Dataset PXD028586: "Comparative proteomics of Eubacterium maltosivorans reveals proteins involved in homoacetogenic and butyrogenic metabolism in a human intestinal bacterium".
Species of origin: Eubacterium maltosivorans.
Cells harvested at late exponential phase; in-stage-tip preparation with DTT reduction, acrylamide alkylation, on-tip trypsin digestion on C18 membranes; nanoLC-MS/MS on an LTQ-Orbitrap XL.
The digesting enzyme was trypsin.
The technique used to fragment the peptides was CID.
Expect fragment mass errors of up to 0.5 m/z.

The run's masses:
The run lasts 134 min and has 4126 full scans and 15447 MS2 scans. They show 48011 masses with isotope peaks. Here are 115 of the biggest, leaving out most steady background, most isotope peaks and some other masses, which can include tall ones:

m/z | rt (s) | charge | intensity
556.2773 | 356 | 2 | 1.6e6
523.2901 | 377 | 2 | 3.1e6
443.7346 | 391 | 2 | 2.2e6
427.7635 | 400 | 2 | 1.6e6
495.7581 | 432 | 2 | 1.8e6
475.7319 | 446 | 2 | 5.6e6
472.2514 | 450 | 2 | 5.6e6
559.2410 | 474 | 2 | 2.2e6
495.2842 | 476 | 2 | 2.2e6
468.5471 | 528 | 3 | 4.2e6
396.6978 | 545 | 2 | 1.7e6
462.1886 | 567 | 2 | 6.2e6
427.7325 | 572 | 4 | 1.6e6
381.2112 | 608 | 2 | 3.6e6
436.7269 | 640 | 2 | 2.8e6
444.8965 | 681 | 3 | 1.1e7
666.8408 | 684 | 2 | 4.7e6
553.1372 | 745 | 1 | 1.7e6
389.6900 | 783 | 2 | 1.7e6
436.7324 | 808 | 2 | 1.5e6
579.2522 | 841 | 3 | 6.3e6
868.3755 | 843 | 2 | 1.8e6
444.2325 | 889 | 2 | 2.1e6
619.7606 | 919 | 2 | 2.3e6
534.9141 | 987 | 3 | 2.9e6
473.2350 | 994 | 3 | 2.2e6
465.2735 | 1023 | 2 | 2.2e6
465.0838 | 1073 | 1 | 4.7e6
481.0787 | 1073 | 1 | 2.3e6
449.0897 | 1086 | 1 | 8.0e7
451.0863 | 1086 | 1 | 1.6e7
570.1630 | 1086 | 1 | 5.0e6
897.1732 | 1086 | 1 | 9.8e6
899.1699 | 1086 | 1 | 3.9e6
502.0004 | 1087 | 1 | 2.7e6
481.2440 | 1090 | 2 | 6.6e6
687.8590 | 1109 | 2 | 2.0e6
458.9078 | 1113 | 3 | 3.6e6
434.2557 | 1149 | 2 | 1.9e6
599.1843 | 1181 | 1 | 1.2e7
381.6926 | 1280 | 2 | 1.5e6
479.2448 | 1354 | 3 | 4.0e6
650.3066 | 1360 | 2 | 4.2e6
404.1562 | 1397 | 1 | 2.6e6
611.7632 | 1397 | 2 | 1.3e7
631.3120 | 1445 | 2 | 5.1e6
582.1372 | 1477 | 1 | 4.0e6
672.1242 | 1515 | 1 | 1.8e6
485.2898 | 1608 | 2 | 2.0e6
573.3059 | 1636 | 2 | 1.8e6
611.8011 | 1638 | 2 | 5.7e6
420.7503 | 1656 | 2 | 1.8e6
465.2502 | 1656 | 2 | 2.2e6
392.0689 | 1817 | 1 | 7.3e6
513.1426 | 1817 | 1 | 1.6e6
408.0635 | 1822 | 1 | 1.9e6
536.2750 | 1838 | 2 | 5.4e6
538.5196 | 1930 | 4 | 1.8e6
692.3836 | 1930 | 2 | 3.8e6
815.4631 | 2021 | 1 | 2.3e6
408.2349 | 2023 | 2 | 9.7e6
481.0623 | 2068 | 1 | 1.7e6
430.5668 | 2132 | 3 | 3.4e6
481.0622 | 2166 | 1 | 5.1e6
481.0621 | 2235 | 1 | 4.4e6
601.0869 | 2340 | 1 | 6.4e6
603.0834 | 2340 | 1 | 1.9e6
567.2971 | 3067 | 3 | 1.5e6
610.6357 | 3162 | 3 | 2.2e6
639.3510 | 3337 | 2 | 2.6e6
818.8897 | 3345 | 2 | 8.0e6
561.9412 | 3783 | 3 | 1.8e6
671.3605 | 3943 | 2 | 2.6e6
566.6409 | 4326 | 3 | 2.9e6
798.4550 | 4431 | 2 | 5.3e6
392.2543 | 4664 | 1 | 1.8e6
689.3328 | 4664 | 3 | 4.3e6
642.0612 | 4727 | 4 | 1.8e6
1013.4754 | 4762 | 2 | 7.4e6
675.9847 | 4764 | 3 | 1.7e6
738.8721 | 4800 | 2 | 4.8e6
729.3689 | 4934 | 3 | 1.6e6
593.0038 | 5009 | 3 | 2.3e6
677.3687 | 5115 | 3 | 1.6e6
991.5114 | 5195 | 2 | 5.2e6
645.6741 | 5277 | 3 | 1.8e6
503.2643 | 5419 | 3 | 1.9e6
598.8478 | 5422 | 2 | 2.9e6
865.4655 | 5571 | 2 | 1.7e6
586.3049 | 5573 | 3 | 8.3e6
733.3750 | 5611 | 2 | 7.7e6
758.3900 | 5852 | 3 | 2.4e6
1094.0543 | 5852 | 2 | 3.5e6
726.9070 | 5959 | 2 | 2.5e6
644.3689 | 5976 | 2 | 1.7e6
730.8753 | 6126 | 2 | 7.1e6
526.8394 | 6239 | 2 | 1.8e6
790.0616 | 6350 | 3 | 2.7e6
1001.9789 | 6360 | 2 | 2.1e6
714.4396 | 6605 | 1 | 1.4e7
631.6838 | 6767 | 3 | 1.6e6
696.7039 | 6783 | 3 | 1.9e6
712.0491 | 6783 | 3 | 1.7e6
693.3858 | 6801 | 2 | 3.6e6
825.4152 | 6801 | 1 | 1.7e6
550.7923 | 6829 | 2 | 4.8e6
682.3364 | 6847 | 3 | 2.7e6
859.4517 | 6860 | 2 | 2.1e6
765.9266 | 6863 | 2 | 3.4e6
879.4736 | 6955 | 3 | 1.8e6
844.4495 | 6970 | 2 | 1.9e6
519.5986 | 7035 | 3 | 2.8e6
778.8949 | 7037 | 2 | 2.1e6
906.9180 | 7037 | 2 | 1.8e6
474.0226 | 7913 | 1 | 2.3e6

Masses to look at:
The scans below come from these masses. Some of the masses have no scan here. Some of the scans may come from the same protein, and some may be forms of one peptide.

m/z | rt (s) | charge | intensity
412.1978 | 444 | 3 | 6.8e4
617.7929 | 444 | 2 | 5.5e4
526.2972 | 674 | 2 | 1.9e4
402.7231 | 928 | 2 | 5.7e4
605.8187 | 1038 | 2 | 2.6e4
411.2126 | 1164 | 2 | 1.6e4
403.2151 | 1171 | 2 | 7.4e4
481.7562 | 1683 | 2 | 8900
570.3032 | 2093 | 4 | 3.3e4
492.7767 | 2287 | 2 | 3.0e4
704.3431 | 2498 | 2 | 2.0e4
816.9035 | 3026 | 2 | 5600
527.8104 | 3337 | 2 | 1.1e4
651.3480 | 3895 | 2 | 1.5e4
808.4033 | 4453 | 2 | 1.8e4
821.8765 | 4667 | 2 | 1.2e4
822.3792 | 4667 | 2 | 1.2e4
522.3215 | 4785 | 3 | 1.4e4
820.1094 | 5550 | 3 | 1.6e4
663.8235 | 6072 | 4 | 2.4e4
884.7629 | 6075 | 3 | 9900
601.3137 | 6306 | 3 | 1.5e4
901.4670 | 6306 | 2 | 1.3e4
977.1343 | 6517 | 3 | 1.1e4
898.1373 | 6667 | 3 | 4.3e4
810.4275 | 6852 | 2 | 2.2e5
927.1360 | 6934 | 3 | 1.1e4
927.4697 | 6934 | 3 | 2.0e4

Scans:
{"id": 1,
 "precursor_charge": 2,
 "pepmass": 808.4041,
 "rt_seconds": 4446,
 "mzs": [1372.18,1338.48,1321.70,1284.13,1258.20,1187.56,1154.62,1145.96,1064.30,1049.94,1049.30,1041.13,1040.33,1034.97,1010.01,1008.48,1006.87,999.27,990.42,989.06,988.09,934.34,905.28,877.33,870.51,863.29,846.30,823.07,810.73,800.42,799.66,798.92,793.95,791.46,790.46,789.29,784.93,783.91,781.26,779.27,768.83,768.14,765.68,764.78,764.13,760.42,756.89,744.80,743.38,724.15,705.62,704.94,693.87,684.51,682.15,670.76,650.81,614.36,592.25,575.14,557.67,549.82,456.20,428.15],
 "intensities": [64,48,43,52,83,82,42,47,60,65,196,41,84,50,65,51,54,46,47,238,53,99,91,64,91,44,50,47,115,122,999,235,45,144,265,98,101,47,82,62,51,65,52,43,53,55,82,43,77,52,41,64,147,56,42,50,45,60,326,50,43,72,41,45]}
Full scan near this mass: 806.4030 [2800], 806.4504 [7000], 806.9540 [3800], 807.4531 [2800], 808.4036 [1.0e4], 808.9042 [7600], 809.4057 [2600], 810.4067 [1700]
Top candidate: QPVELDQTLGQEMK [99%]
Protein: Cobalamin synthesis protein P47K (CPZ25_018440, A0A4P9CC71)
Annotated peaks:
- y5-NH3, 575.14
- y5, 592.25
- y7-NH3, 789.29
- prec-H2O++, 799.66
- y8, 934.34
- y9, 1049.30
- b12-NH3, 1321.70

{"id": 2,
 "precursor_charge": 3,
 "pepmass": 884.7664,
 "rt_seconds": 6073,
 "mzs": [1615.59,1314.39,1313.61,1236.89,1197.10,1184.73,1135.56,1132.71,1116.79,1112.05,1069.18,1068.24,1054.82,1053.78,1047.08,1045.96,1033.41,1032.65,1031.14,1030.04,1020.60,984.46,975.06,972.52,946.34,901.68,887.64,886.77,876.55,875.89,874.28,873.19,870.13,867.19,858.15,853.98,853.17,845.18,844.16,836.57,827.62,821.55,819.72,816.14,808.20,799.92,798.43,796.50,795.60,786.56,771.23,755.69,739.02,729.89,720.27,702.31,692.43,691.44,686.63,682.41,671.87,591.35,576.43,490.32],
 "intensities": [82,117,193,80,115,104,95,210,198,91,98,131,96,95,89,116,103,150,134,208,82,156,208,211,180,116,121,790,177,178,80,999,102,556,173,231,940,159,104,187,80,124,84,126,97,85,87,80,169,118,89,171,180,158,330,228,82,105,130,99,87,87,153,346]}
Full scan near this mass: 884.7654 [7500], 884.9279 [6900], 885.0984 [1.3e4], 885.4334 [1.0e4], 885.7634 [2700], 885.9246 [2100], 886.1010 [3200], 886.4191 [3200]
Top candidate: QMEEADFIVLNKVDTLDDGDKEK [99%]
Protein: Cobalamin synthesis protein P47K (CPZ25_018440, A0A4P9CC71)
Annotated peaks:
- y5, 576.43
- y6, 691.44
- y13++, 739.02
- y20+++, 755.69
- y14++, 795.60
- y15++, 845.18
- b15++, 867.19
- y16++, 901.68
- b8-H2O, 946.34
- b17-H2O++, 972.52
- y17++, 975.06
- y9, 1020.60
- b18-H2O++, 1030.04
- y18++, 1032.65
- y19++, 1068.24
- y20++, 1132.71
- y10, 1135.56
- y21++, 1197.10

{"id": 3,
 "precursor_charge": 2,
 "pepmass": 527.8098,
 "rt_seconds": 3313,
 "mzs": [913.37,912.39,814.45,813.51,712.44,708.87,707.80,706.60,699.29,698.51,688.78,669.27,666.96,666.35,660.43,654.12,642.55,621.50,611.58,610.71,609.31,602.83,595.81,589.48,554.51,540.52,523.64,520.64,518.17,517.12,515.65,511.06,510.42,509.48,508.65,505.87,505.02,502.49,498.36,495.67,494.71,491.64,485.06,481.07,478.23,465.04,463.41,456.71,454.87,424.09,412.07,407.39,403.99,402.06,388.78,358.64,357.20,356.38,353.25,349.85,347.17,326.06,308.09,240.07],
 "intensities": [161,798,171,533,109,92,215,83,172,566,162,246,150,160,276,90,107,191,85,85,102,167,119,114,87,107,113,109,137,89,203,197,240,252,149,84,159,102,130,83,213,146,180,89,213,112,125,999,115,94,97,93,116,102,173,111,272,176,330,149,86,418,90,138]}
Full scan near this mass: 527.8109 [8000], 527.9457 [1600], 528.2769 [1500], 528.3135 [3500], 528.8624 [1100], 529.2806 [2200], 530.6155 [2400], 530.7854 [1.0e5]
Top candidate: AAVDPVLLEK [70%]
Protein: Cobalamin synthesis protein P47K (CPZ25_018440, A0A4P9CC71), if the peptide is right
Annotated peaks:
- y6++, 349.85
- b4, 357.20
- y7++, 407.39
- y8++, 456.71
- y4, 502.49
- b7, 666.35
- y6, 698.51
- y7, 813.51
- y7 isotope, 814.45
- y8, 912.39
- y8 isotope, 913.37

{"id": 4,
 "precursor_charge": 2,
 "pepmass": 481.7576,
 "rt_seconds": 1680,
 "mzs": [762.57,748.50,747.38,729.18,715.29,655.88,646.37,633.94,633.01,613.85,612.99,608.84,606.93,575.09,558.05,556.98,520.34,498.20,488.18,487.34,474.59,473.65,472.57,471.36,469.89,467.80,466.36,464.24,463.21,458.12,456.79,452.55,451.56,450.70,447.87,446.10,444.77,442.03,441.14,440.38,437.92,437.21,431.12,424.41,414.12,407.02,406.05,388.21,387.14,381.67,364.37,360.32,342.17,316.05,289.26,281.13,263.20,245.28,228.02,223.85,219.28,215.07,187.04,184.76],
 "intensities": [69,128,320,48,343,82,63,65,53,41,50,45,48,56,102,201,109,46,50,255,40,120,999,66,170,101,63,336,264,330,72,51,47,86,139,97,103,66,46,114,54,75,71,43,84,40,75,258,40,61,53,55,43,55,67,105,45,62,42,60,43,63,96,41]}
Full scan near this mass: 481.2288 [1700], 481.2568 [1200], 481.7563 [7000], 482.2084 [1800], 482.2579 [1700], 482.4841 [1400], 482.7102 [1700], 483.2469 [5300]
Top candidate: unidentified

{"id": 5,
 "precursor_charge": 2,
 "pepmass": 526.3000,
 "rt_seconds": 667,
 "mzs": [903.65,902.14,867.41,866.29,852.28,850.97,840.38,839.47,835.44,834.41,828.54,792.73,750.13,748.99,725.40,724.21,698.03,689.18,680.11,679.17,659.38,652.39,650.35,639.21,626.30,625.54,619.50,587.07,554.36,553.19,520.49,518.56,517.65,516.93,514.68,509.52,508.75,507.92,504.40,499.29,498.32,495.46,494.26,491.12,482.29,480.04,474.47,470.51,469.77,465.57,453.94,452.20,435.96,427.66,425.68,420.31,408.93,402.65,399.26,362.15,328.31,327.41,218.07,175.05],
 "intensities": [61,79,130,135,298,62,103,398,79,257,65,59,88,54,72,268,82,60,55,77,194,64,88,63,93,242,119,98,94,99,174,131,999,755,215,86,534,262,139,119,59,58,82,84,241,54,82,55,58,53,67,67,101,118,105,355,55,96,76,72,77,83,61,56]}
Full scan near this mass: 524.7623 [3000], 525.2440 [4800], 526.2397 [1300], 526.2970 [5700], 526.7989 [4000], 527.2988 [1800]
Top candidate: LVDVAKAHQA [99%]
Protein: Large ribosomal subunit protein bL20 (rplT, A0A4P9C512)
Annotated peaks:
- y2, 218.07
- a4, 399.26
- y8++, 420.31
- y9++, 469.77
- b5, 498.32
- prec-H2O++, 517.65
- y6, 625.54
- y7, 724.21
- y7 isotope, 725.40
- b8, 834.41
- b8 isotope, 835.44
- y8, 839.47
- y8 isotope, 840.38

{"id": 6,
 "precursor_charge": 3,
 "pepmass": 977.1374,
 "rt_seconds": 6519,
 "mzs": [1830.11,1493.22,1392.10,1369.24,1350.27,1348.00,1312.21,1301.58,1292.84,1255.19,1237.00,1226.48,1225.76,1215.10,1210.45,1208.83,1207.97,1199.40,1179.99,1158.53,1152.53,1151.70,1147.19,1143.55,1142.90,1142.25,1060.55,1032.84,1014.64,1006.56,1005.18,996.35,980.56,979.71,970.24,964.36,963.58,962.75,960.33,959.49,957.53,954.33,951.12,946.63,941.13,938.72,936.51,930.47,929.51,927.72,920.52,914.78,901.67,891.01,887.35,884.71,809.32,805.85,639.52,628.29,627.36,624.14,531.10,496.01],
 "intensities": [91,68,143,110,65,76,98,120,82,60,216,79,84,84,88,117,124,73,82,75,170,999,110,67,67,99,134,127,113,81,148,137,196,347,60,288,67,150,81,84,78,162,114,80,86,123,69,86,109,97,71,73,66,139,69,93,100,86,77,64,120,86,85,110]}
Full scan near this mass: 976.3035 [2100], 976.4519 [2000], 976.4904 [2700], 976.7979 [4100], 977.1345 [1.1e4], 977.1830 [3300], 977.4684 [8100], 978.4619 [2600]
Top candidate: DVLEGIPYALKDNMC[Propionamide]TDGIQTTC[Propionamide]ASK isolated at M+1 [98%]
Protein: Glutamyl-tRNA(Gln) amidotransferase subunit A (gatA, A0A4P9CEA7)
Annotated peaks:
- b6, 627.36
- b6 isotope, 628.29
- y21+++, 805.85
- y7, 809.32
- b8, 887.35
- y16-H2O++, 920.52
- y16++, 929.51
- y25+++, 938.72
- y9, 979.71
- y9 isotope, 980.56
- b19++, 1060.55
- y20++, 1151.70
- y21++, 1207.97
- b22++, 1225.76
- y22++, 1237.00
- y23++, 1301.58
- b24++, 1348.00
- b25++, 1392.10

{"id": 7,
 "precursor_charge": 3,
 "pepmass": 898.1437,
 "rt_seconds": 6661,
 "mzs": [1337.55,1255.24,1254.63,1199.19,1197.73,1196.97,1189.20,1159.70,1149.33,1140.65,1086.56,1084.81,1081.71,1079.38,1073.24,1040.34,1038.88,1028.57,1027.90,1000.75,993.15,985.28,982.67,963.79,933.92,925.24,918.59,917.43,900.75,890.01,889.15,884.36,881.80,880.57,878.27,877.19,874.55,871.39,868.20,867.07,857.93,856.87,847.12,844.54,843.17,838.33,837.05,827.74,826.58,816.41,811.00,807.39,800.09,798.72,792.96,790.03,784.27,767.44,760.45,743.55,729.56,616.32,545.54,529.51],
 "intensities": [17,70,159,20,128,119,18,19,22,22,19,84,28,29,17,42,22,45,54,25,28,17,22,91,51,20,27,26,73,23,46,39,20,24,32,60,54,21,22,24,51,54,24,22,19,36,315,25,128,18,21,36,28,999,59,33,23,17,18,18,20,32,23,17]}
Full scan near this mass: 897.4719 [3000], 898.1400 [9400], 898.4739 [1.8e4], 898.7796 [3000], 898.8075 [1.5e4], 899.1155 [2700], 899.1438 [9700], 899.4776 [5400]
Top candidate: ALDPQLENVVEEKLNC[Propionamide]PISPIGSR [99%]
Protein: Ribulokinase (araB, A0A4P9C5G8)
Annotated peaks:
- y6, 616.32
- y7, 729.56
- b7, 767.44
- b14++, 790.03
- y21+++, 798.72
- y14++, 807.39
- y8, 826.58
- y8 isotope, 827.74
- y22+++, 837.05
- b15++, 847.12
- b16++, 933.92
- y17++, 963.79
- y19++, 1084.81
- y21++, 1196.97
- y22++, 1254.63

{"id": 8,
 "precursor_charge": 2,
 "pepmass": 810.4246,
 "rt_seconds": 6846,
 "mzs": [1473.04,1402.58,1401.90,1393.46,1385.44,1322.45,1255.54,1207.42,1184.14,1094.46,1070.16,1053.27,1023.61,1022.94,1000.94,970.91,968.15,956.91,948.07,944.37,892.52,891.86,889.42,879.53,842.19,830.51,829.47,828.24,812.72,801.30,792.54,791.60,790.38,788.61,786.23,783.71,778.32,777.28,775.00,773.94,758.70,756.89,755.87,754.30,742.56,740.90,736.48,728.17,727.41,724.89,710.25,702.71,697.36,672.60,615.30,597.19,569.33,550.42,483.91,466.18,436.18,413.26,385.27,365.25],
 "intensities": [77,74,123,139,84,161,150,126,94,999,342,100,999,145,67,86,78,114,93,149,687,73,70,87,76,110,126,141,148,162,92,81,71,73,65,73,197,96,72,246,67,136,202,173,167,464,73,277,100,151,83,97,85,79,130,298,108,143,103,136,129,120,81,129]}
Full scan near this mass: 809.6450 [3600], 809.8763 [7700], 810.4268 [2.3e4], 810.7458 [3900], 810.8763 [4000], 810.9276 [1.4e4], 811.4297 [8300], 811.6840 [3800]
Top candidate: ILADLAMNDINAFAK [99%]
Protein: Large ribosomal subunit protein bL20 (rplT, A0A4P9C512)
Annotated peaks:
- y3, 365.25
- a4, 385.27
- b4, 413.26
- y4, 436.18
- y5, 550.42
- a6, 569.33
- b6, 597.19
- y13++, 697.36
- b7-H2O, 710.25
- b7, 728.17
- y7, 778.32
- prec-H2O++, 801.30
- b8, 842.19
- y8, 892.52
- y9, 1023.61
- b10, 1070.16
- y10, 1094.46
- y11, 1207.42
- b12, 1255.54
- y12, 1322.45
- b13-NH3, 1385.44
- y13, 1393.46
- b13, 1402.58

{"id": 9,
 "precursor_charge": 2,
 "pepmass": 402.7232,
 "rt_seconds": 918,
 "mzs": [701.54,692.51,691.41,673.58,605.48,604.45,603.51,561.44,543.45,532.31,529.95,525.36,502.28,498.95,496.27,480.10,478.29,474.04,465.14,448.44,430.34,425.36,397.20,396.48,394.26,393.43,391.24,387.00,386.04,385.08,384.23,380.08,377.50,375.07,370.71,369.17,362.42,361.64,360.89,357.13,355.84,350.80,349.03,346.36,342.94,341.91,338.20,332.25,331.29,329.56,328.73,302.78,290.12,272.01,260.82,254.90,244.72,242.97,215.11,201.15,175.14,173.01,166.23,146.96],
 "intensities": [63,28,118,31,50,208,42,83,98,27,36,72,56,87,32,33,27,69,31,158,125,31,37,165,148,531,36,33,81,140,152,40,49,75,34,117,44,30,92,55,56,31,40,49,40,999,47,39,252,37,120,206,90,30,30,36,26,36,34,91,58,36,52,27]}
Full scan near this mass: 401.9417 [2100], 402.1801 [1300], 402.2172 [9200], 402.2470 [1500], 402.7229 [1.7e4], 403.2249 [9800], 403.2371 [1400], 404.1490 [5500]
Top candidate: LSC[Propionamide]VGVR [98%]
Protein: Cobalamin synthesis protein P47K (CPZ25_018440, A0A4P9CC71)
Annotated peaks:
- y1, 175.14
- b2, 201.15
- y5++, 302.78
- y3, 331.29
- b3-H2O, 357.13
- prec-H2O++, 393.43
- y4, 430.34
- y5, 604.45
- y5 isotope, 605.48
- y6, 691.41
- y6 isotope, 692.51

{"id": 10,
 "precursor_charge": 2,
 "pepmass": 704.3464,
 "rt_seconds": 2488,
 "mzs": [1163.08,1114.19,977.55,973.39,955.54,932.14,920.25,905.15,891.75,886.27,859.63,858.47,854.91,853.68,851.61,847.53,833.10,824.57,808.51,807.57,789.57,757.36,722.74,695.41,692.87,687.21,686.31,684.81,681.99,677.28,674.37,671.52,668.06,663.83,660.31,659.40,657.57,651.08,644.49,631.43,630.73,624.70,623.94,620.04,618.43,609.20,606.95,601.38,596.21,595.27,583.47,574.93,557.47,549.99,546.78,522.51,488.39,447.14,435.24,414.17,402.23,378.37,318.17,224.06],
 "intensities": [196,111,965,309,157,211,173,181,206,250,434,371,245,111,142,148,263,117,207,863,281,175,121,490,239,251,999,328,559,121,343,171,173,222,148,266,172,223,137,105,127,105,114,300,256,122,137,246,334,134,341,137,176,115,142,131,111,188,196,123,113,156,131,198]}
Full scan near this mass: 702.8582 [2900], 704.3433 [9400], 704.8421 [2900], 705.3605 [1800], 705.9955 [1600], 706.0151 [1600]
Top candidate: SETLGIVGESGC[Propionamide]GK [99%]
Protein: Dipeptide ABC transporter ATP-binding protein (CPZ25_008130, A0A4P9C706)
Annotated peaks:
- b3, 318.17
- y3, 378.37
- y4, 435.24
- b5, 488.39
- y12++, 596.21
- b6, 601.38
- y6, 651.08
- prec-H2O++, 695.41
- b8, 757.36
- y8, 807.57
- y8 isotope, 808.51
- b9, 886.27
- y9, 920.25
- b10-H2O, 955.54
- b10, 973.39
- y10, 977.55

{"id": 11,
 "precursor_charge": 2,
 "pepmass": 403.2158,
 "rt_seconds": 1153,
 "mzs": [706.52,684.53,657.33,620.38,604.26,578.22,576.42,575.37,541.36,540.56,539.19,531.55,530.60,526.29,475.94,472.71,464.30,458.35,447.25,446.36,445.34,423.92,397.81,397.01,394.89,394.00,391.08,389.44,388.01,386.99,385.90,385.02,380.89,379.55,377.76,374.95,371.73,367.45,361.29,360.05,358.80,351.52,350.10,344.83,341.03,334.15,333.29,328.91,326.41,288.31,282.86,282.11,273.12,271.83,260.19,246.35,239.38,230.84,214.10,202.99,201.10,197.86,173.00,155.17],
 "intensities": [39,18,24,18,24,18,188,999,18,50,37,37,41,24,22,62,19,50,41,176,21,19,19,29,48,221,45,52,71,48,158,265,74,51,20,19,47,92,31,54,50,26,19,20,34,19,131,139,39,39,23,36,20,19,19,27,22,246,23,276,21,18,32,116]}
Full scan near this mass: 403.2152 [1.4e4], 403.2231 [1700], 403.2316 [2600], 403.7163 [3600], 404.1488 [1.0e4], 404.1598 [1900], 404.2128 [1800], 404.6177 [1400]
Top candidate: VMEISAR [90%]
Protein: Cobalamin synthesis protein P47K (CPZ25_018440, A0A4P9CC71)
Annotated peaks:
- a2, 202.99
- y2, 246.35
- y3, 333.29
- y4, 446.36
- y4 isotope, 447.25
- y5, 575.37
- y5 isotope, 576.42
- y6, 706.52

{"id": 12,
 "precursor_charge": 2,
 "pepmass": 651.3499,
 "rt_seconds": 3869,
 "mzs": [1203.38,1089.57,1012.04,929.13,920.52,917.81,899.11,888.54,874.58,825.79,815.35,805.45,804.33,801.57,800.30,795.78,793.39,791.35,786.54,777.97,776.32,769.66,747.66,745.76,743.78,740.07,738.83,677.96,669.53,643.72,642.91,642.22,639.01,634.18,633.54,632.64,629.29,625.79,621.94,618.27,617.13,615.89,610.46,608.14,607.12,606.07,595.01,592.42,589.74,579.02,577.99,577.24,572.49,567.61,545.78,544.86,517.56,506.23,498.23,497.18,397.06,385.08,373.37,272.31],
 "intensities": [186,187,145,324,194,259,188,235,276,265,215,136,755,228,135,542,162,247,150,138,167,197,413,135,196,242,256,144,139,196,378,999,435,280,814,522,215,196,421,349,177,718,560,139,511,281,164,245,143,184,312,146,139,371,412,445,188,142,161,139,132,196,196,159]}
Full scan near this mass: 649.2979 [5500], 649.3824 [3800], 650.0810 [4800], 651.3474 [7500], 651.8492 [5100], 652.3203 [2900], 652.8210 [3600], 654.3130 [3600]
Top candidate: unidentified

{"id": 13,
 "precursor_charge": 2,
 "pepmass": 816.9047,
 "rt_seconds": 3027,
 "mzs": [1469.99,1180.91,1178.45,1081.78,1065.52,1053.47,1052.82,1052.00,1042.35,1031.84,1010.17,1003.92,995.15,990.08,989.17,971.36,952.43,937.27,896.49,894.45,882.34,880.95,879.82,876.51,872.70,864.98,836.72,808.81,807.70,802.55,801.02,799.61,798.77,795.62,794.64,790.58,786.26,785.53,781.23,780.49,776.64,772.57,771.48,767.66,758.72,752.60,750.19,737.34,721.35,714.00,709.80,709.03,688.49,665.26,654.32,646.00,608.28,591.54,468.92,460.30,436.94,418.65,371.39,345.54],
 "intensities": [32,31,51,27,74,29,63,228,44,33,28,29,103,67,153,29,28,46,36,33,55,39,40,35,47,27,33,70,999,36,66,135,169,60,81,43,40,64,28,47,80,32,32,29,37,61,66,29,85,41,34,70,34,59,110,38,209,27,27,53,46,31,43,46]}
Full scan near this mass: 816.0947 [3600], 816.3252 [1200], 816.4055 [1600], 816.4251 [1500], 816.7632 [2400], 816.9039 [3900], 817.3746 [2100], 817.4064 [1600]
Top candidate: QPVELDQTLGQEM[Oxidation]K isolated at M+1 [98%]
Protein: Cobalamin synthesis protein P47K (CPZ25_018440, A0A4P9CC71)
Annotated peaks:
- y5, 608.28
- a6 or y11++, 654.32
- b6-NH3, 665.26
- y6, 721.35
- prec-H2O++, 807.70
- b8-NH3, 894.45
- y9, 1065.52
- y10, 1178.45

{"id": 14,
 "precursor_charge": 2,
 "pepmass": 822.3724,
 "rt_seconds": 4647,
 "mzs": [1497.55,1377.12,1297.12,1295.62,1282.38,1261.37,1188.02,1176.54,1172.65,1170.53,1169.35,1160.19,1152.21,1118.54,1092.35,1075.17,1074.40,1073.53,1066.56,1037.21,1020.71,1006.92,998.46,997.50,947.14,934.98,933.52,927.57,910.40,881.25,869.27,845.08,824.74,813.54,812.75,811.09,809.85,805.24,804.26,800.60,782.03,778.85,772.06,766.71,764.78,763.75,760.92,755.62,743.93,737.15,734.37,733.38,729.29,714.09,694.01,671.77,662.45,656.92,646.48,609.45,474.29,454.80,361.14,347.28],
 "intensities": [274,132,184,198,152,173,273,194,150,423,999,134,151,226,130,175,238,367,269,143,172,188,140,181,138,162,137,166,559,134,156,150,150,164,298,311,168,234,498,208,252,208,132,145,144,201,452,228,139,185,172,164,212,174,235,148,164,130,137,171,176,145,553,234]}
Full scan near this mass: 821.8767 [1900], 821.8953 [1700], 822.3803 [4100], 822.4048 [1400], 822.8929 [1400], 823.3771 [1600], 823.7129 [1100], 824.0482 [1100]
Top candidate: C[Propionamide]GEITAEMQ[Deamidated]YVAEK [35%]
Protein: Phosphomethylpyrimidine synthase (CPZ25_011275, A0A4P9CAQ1), if the peptide is right
Annotated peaks:
- y3, 347.28
- b3, 361.14
- b4, 474.29
- y5, 609.45
- b6, 646.48
- y7, 869.27
- y10, 1170.53
- b13, 1497.55

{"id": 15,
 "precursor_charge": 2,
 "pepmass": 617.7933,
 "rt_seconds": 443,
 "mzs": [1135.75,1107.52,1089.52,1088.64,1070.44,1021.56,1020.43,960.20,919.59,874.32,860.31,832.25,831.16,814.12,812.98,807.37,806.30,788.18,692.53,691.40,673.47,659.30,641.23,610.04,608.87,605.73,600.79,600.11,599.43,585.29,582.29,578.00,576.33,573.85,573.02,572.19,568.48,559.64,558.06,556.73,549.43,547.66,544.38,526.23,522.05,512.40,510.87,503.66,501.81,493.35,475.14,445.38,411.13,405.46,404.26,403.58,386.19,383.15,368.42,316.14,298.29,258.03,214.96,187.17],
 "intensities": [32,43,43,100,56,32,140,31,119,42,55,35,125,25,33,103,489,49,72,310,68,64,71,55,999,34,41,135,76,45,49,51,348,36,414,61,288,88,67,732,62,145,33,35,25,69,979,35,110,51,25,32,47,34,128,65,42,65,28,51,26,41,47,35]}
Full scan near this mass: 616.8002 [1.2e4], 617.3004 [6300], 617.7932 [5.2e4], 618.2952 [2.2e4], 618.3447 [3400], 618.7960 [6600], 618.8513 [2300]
Relative to scan 2, this peptide measures about 1417.71 Da lighter. Shared peaks include that scan's y5, y6 and y9.
Top candidate: VDTLDDGDKEK [99%]
Protein: Cobalamin synthesis protein P47K (CPZ25_018440, A0A4P9CC71)
Annotated peaks:
- a2, 187.17
- b3-H2O, 298.29
- b3, 316.14
- y3-H2O, 386.19
- y3, 404.26
- y3 isotope, 405.46
- b4-H2O, 411.13
- y9-H2O++, 501.81
- y9++, 510.87
- b5-H2O, 526.23
- b5, 544.38
- y10++, 568.48
- y5, 576.33
- prec-H2O++, 608.87
- b6-H2O, 641.23
- b6, 659.30
- y6-H2O, 673.47
- y6, 691.40
- y6 isotope, 692.53
- y7, 806.30
- y7 isotope, 807.37
- b8, 831.16
- b8 isotope, 832.25
- y8, 919.59
- y9, 1020.43
- y9 isotope, 1021.56
- b10-H2O, 1070.44
- b10, 1088.64
- b10 isotope, 1089.52

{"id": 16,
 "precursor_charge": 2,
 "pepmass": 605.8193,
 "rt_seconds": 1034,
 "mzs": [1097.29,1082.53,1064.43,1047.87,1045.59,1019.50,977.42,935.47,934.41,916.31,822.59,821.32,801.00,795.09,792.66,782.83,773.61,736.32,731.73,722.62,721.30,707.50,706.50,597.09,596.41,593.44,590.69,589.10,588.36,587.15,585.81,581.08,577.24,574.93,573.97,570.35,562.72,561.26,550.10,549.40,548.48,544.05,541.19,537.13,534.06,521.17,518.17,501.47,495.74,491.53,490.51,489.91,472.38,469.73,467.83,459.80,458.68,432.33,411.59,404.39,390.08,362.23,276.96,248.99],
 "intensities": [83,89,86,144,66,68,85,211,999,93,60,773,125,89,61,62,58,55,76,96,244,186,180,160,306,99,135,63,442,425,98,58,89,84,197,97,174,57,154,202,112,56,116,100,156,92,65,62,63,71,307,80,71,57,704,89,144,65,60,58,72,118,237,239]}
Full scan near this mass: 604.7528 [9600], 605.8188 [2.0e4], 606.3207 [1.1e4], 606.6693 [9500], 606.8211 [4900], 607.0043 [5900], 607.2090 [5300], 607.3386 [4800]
Top candidate: LYLDTDKGASK [99%]
Protein: Cobalamin synthesis protein P47K (CPZ25_018440, A0A4P9CC71)
Annotated peaks:
- a2, 248.99
- b2, 276.96
- y4 or a3, 362.23
- b3, 390.08
- y9++, 467.83
- y5-H2O, 472.38
- y5, 490.51
- y5 isotope, 491.53
- y10++, 549.40
- b5-H2O or y6-NH3, 588.36
- prec-H2O++, 596.41
- y7, 706.50
- b6, 721.30
- y8, 821.32
- y9, 934.41
- y9 isotope, 935.47
- b9, 977.42
- b10, 1064.43
- y10, 1097.29

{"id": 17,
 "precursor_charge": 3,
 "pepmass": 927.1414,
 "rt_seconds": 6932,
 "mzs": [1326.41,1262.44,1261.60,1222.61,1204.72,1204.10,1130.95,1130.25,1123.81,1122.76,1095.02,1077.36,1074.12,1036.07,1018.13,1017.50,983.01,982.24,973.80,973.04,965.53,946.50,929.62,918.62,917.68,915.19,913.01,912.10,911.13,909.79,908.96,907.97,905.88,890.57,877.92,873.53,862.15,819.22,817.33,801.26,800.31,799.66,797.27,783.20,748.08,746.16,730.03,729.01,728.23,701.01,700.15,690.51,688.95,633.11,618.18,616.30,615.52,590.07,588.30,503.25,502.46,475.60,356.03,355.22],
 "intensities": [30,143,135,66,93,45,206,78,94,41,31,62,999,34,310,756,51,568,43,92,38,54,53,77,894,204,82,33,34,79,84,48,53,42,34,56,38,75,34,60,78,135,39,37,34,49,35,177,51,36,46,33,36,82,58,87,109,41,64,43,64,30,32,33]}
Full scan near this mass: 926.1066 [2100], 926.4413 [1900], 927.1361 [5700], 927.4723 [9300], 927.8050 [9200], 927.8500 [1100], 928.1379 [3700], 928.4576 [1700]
Top candidate: QEDFILAEPVGSC[Propionamide]TDLVSTIMKPSK [90%]
Protein: Cobalamin synthesis protein P47K (CPZ25_018440, A0A4P9CC71)
Annotated peaks:
- b3-H2O, 355.22
- b5, 633.11
- b7, 817.33
- y8-H2O, 873.53
- y17-NH3++ or y17-H2O++, 908.96
- y17++, 917.68
- b8, 946.50
- y18-H2O++, 973.04
- y18++, 982.24
- y19++, 1017.50
- y20++, 1074.12
- y21++, 1130.95
- y22++, 1204.10
- y23++, 1261.60
- y24++, 1326.41

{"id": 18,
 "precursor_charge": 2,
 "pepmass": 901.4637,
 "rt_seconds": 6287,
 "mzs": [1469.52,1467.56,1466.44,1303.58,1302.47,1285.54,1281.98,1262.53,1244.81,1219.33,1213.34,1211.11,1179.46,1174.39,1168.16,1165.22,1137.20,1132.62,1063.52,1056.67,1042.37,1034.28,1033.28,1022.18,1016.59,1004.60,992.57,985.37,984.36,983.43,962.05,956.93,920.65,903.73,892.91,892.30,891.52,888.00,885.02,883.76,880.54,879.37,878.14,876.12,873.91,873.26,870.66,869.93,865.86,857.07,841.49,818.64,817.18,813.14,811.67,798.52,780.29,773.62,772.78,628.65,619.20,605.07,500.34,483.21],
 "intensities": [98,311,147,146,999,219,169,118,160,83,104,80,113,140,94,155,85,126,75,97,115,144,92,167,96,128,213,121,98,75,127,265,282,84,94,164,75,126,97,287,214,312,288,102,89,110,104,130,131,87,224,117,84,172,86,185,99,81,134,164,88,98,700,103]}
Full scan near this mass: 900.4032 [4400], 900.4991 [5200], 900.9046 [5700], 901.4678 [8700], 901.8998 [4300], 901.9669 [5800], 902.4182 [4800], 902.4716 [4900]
Top candidate: IGVAQAFMGEGLQPEVR [90%]
Protein: Glutamyl-tRNA(Gln) amidotransferase subunit A (gatA, A0A4P9CEA7)
Annotated peaks:
- y4, 500.34
- y7, 798.52
- b8, 818.64
- y9, 984.36
- b10, 1004.60
- y11, 1262.53
- b13, 1302.47
- b13 isotope, 1303.58

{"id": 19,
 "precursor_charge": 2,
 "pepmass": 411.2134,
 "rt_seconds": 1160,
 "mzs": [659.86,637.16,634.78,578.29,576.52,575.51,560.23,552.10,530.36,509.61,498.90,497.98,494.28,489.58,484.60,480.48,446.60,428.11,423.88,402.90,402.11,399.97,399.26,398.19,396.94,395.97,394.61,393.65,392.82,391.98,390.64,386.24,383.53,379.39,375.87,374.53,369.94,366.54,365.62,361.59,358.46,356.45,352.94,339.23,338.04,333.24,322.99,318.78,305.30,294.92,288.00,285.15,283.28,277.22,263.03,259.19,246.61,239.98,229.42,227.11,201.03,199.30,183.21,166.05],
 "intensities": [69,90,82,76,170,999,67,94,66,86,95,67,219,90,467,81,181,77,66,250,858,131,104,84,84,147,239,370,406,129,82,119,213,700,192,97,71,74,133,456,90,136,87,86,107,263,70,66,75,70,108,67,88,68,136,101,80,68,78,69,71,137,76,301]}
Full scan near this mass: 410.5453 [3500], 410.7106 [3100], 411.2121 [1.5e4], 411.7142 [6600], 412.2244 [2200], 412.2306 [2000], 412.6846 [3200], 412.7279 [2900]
Against scan 11, this peptide measures about 16.00 Da heavier. The peaks in common include that scan's y3, y4 and y5.
Top candidate: VM[Oxidation]EISAR [95%]
Protein: Cobalamin synthesis protein P47K (CPZ25_018440, A0A4P9CC71)
Annotated peaks:
- y3, 333.24
- prec-H2O++, 402.11
- y4, 446.60
- b4, 489.58
- y5, 575.51

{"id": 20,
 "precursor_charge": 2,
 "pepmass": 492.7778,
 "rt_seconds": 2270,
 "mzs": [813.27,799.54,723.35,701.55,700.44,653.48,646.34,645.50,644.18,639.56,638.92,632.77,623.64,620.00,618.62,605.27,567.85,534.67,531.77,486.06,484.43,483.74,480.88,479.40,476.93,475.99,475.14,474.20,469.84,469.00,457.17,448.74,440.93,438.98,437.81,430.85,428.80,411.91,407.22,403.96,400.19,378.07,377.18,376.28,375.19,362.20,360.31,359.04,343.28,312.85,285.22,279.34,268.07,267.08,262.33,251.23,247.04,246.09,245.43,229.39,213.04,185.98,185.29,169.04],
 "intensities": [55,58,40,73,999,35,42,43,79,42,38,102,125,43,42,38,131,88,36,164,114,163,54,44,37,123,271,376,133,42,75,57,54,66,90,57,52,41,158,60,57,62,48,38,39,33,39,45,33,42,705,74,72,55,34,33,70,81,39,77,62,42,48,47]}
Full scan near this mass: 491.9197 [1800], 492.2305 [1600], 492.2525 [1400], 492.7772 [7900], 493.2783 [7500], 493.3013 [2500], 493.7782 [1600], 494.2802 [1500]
Top candidate: NAVPEVLSR [99%]
Protein: Ribulokinase (araB, A0A4P9C5G8)
Annotated peaks:
- b2-NH3, 169.04
- b2, 185.98
- y2, 262.33
- b3-NH3, 268.07
- b3, 285.22
- y3, 375.19
- y4, 474.20
- prec-H2O++, 483.74
- y6, 700.44
- y6 isotope, 701.55
- b7, 723.35
- y7, 799.54

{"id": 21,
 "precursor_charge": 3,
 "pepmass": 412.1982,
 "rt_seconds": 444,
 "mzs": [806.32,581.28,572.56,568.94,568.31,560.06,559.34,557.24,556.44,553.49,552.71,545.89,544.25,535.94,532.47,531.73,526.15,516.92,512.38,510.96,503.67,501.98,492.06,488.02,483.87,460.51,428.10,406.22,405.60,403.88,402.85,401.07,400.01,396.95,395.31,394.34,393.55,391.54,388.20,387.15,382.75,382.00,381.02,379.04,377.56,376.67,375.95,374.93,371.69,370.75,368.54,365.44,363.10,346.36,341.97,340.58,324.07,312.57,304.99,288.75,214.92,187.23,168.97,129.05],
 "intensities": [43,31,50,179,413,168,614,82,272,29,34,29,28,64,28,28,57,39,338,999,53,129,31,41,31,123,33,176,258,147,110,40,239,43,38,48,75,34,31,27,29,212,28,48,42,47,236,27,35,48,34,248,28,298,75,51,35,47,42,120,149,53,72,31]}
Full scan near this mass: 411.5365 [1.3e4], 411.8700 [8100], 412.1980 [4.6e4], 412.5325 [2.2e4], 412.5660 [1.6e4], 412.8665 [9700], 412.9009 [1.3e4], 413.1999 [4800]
Same neutral mass as scan 15, in a different charge state and at about the same time. The peaks in common include scan 15's b5, y7, y9++ and y10++.
Top candidate: VDTLDDGDKEK [99%]
Protein: Cobalamin synthesis protein P47K (CPZ25_018440, A0A4P9CC71)
Annotated peaks:
- b2, 214.92
- y5++, 288.75
- y6++, 346.36
- y7++, 403.88
- prec-H2O+++, 406.22
- y8++, 460.51
- y9-H2O++, 501.98
- y9++, 510.96
- b5, 544.25
- y10-H2O++ or y5-NH3, 559.34
- y10++, 568.31
- y7, 806.32

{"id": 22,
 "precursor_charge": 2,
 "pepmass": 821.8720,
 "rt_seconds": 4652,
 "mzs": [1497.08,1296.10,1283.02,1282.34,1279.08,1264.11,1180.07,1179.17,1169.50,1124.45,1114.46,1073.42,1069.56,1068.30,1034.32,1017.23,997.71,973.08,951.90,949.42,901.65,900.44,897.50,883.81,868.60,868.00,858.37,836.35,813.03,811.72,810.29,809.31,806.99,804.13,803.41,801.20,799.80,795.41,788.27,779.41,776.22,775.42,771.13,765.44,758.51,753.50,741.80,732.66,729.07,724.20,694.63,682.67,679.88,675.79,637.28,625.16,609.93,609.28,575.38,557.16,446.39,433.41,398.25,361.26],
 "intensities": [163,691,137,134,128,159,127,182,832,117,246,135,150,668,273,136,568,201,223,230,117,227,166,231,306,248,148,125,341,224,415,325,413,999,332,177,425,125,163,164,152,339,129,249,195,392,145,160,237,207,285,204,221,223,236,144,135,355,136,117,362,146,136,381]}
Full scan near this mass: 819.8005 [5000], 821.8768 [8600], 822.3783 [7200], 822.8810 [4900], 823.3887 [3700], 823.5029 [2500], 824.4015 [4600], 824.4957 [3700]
Top candidate: C[Propionamide]GEITAEMQYVAEK [99%]
Protein: Phosphomethylpyrimidine synthase (CPZ25_011275, A0A4P9CAQ1)
Annotated peaks:
- b3, 361.26
- y4, 446.39
- b5-H2O, 557.16
- b5, 575.38
- y5, 609.28
- b7, 775.42
- b7 isotope, 776.22
- prec-H2O++, 813.03
- y7, 868.60
- y8, 997.71
- b9-NH3, 1017.23
- b9, 1034.32
- y9, 1068.30
- y10, 1169.50

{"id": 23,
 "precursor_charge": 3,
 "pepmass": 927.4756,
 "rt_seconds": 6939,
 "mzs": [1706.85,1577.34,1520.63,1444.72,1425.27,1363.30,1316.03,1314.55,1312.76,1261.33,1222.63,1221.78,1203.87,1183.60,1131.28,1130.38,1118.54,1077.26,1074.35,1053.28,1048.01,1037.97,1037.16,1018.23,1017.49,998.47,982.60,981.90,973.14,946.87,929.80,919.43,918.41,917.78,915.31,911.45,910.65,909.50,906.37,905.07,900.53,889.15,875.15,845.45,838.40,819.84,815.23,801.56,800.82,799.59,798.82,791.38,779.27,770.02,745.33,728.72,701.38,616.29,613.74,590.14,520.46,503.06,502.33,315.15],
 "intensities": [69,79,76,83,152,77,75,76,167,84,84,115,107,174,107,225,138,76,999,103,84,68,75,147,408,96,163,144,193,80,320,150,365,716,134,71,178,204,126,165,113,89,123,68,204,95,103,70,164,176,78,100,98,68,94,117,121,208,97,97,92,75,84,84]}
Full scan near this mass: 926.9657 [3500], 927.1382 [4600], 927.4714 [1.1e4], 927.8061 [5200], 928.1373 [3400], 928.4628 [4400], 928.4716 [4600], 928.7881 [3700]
Top candidate: QEDFILAEPVGSC[Propionamide]TDLVSTIMKPSK isolated at M+1 [90%]
Protein: Cobalamin synthesis protein P47K (CPZ25_018440, A0A4P9CC71)
Annotated peaks:
- b4-H2O, 502.33
- b4-NH3, 503.06
- y5, 590.14
- b5-NH3, 616.29
- y14++, 791.38
- y15++, 819.84
- y17++, 917.78
- a8, 918.41
- y18-H2O++, 973.14
- y18++, 981.90
- y19++, 1017.49
- y20++, 1074.35

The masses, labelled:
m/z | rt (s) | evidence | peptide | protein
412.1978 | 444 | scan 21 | VDTLDDGDKEK | Cobalamin synthesis protein P47K (A0A4P9CC71)
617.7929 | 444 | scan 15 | VDTLDDGDKEK | Cobalamin synthesis protein P47K (A0A4P9CC71)
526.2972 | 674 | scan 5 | LVDVAKAHQA | rplT
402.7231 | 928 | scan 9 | LSC[Propionamide]VGVR | Cobalamin synthesis protein P47K (A0A4P9CC71)
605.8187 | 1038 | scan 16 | LYLDTDKGASK | Cobalamin synthesis protein P47K (A0A4P9CC71)
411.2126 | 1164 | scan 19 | VM[Oxidation]EISAR | Cobalamin synthesis protein P47K (A0A4P9CC71)
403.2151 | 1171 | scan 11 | VMEISAR | Cobalamin synthesis protein P47K (A0A4P9CC71)
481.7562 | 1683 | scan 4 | no label | -
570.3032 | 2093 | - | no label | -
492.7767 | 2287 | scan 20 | NAVPEVLSR | araB
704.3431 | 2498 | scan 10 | SETLGIVGESGC[Propionamide]GK | Dipeptide ABC transporter ATP-binding protein (A0A4P9C706)
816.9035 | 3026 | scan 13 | QPVELDQTLGQEM[Oxidation]K isolated at M+1 | Cobalamin synthesis protein P47K (A0A4P9CC71)
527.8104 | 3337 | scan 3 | AAVDPVLLEK (uncertain) | Cobalamin synthesis protein P47K (A0A4P9CC71), if the peptide is right
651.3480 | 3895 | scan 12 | no label | -
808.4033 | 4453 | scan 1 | QPVELDQTLGQEMK | Cobalamin synthesis protein P47K (A0A4P9CC71)
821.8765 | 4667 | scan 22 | C[Propionamide]GEITAEMQYVAEK | Phosphomethylpyrimidine synthase (A0A4P9CAQ1)
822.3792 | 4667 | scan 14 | C[Propionamide]GEITAEMQ[Deamidated]YVAEK (only a guess) | Phosphomethylpyrimidine synthase (A0A4P9CAQ1), if the peptide is right
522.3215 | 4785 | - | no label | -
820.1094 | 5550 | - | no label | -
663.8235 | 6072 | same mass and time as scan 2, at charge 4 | QMEEADFIVLNKVDTLDDGDKEK | Cobalamin synthesis protein P47K (A0A4P9CC71)
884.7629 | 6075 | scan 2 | QMEEADFIVLNKVDTLDDGDKEK | Cobalamin synthesis protein P47K (A0A4P9CC71)
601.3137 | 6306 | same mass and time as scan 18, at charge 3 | IGVAQAFMGEGLQPEVR | gatA
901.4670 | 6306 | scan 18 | IGVAQAFMGEGLQPEVR | gatA
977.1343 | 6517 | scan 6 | DVLEGIPYALKDNMC[Propionamide]TDGIQTTC[Propionamide]ASK isolated at M+1 | gatA
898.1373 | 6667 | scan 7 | ALDPQLENVVEEKLNC[Propionamide]PISPIGSR | araB
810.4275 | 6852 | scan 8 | ILADLAMNDINAFAK | rplT
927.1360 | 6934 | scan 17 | QEDFILAEPVGSC[Propionamide]TDLVSTIMKPSK | Cobalamin synthesis protein P47K (A0A4P9CC71)
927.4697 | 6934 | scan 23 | QEDFILAEPVGSC[Propionamide]TDLVSTIMKPSK isolated at M+1 | Cobalamin synthesis protein P47K (A0A4P9CC71)

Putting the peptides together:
- Scans 1, 2, 9, 11, 13, 15, 16, 17, 19, 21 and 23: 7 peptides of Cobalamin synthesis protein P47K (CPZ25_018440, A0A4P9CC71). These scans cover residues 81-105, 148-170, 184-190 and 273-304 of its 359 residues. Scan 3 may belong here too.
- Scans 5 and 8: 2 peptides of Large ribosomal subunit protein bL20 (rplT, A0A4P9C512). These scans cover residues 94-118 of its 118 residues.
- Scans 6 and 18: 2 peptides of Glutamyl-tRNA(Gln) amidotransferase subunit A (gatA, A0A4P9CEA7). These scans cover residues 69-94 and 261-277 of its 487 residues.
- Scans 7 and 20: 2 peptides of Ribulokinase (araB, A0A4P9C5G8). These scans cover residues 68-76 and 222-245 of its 556 residues.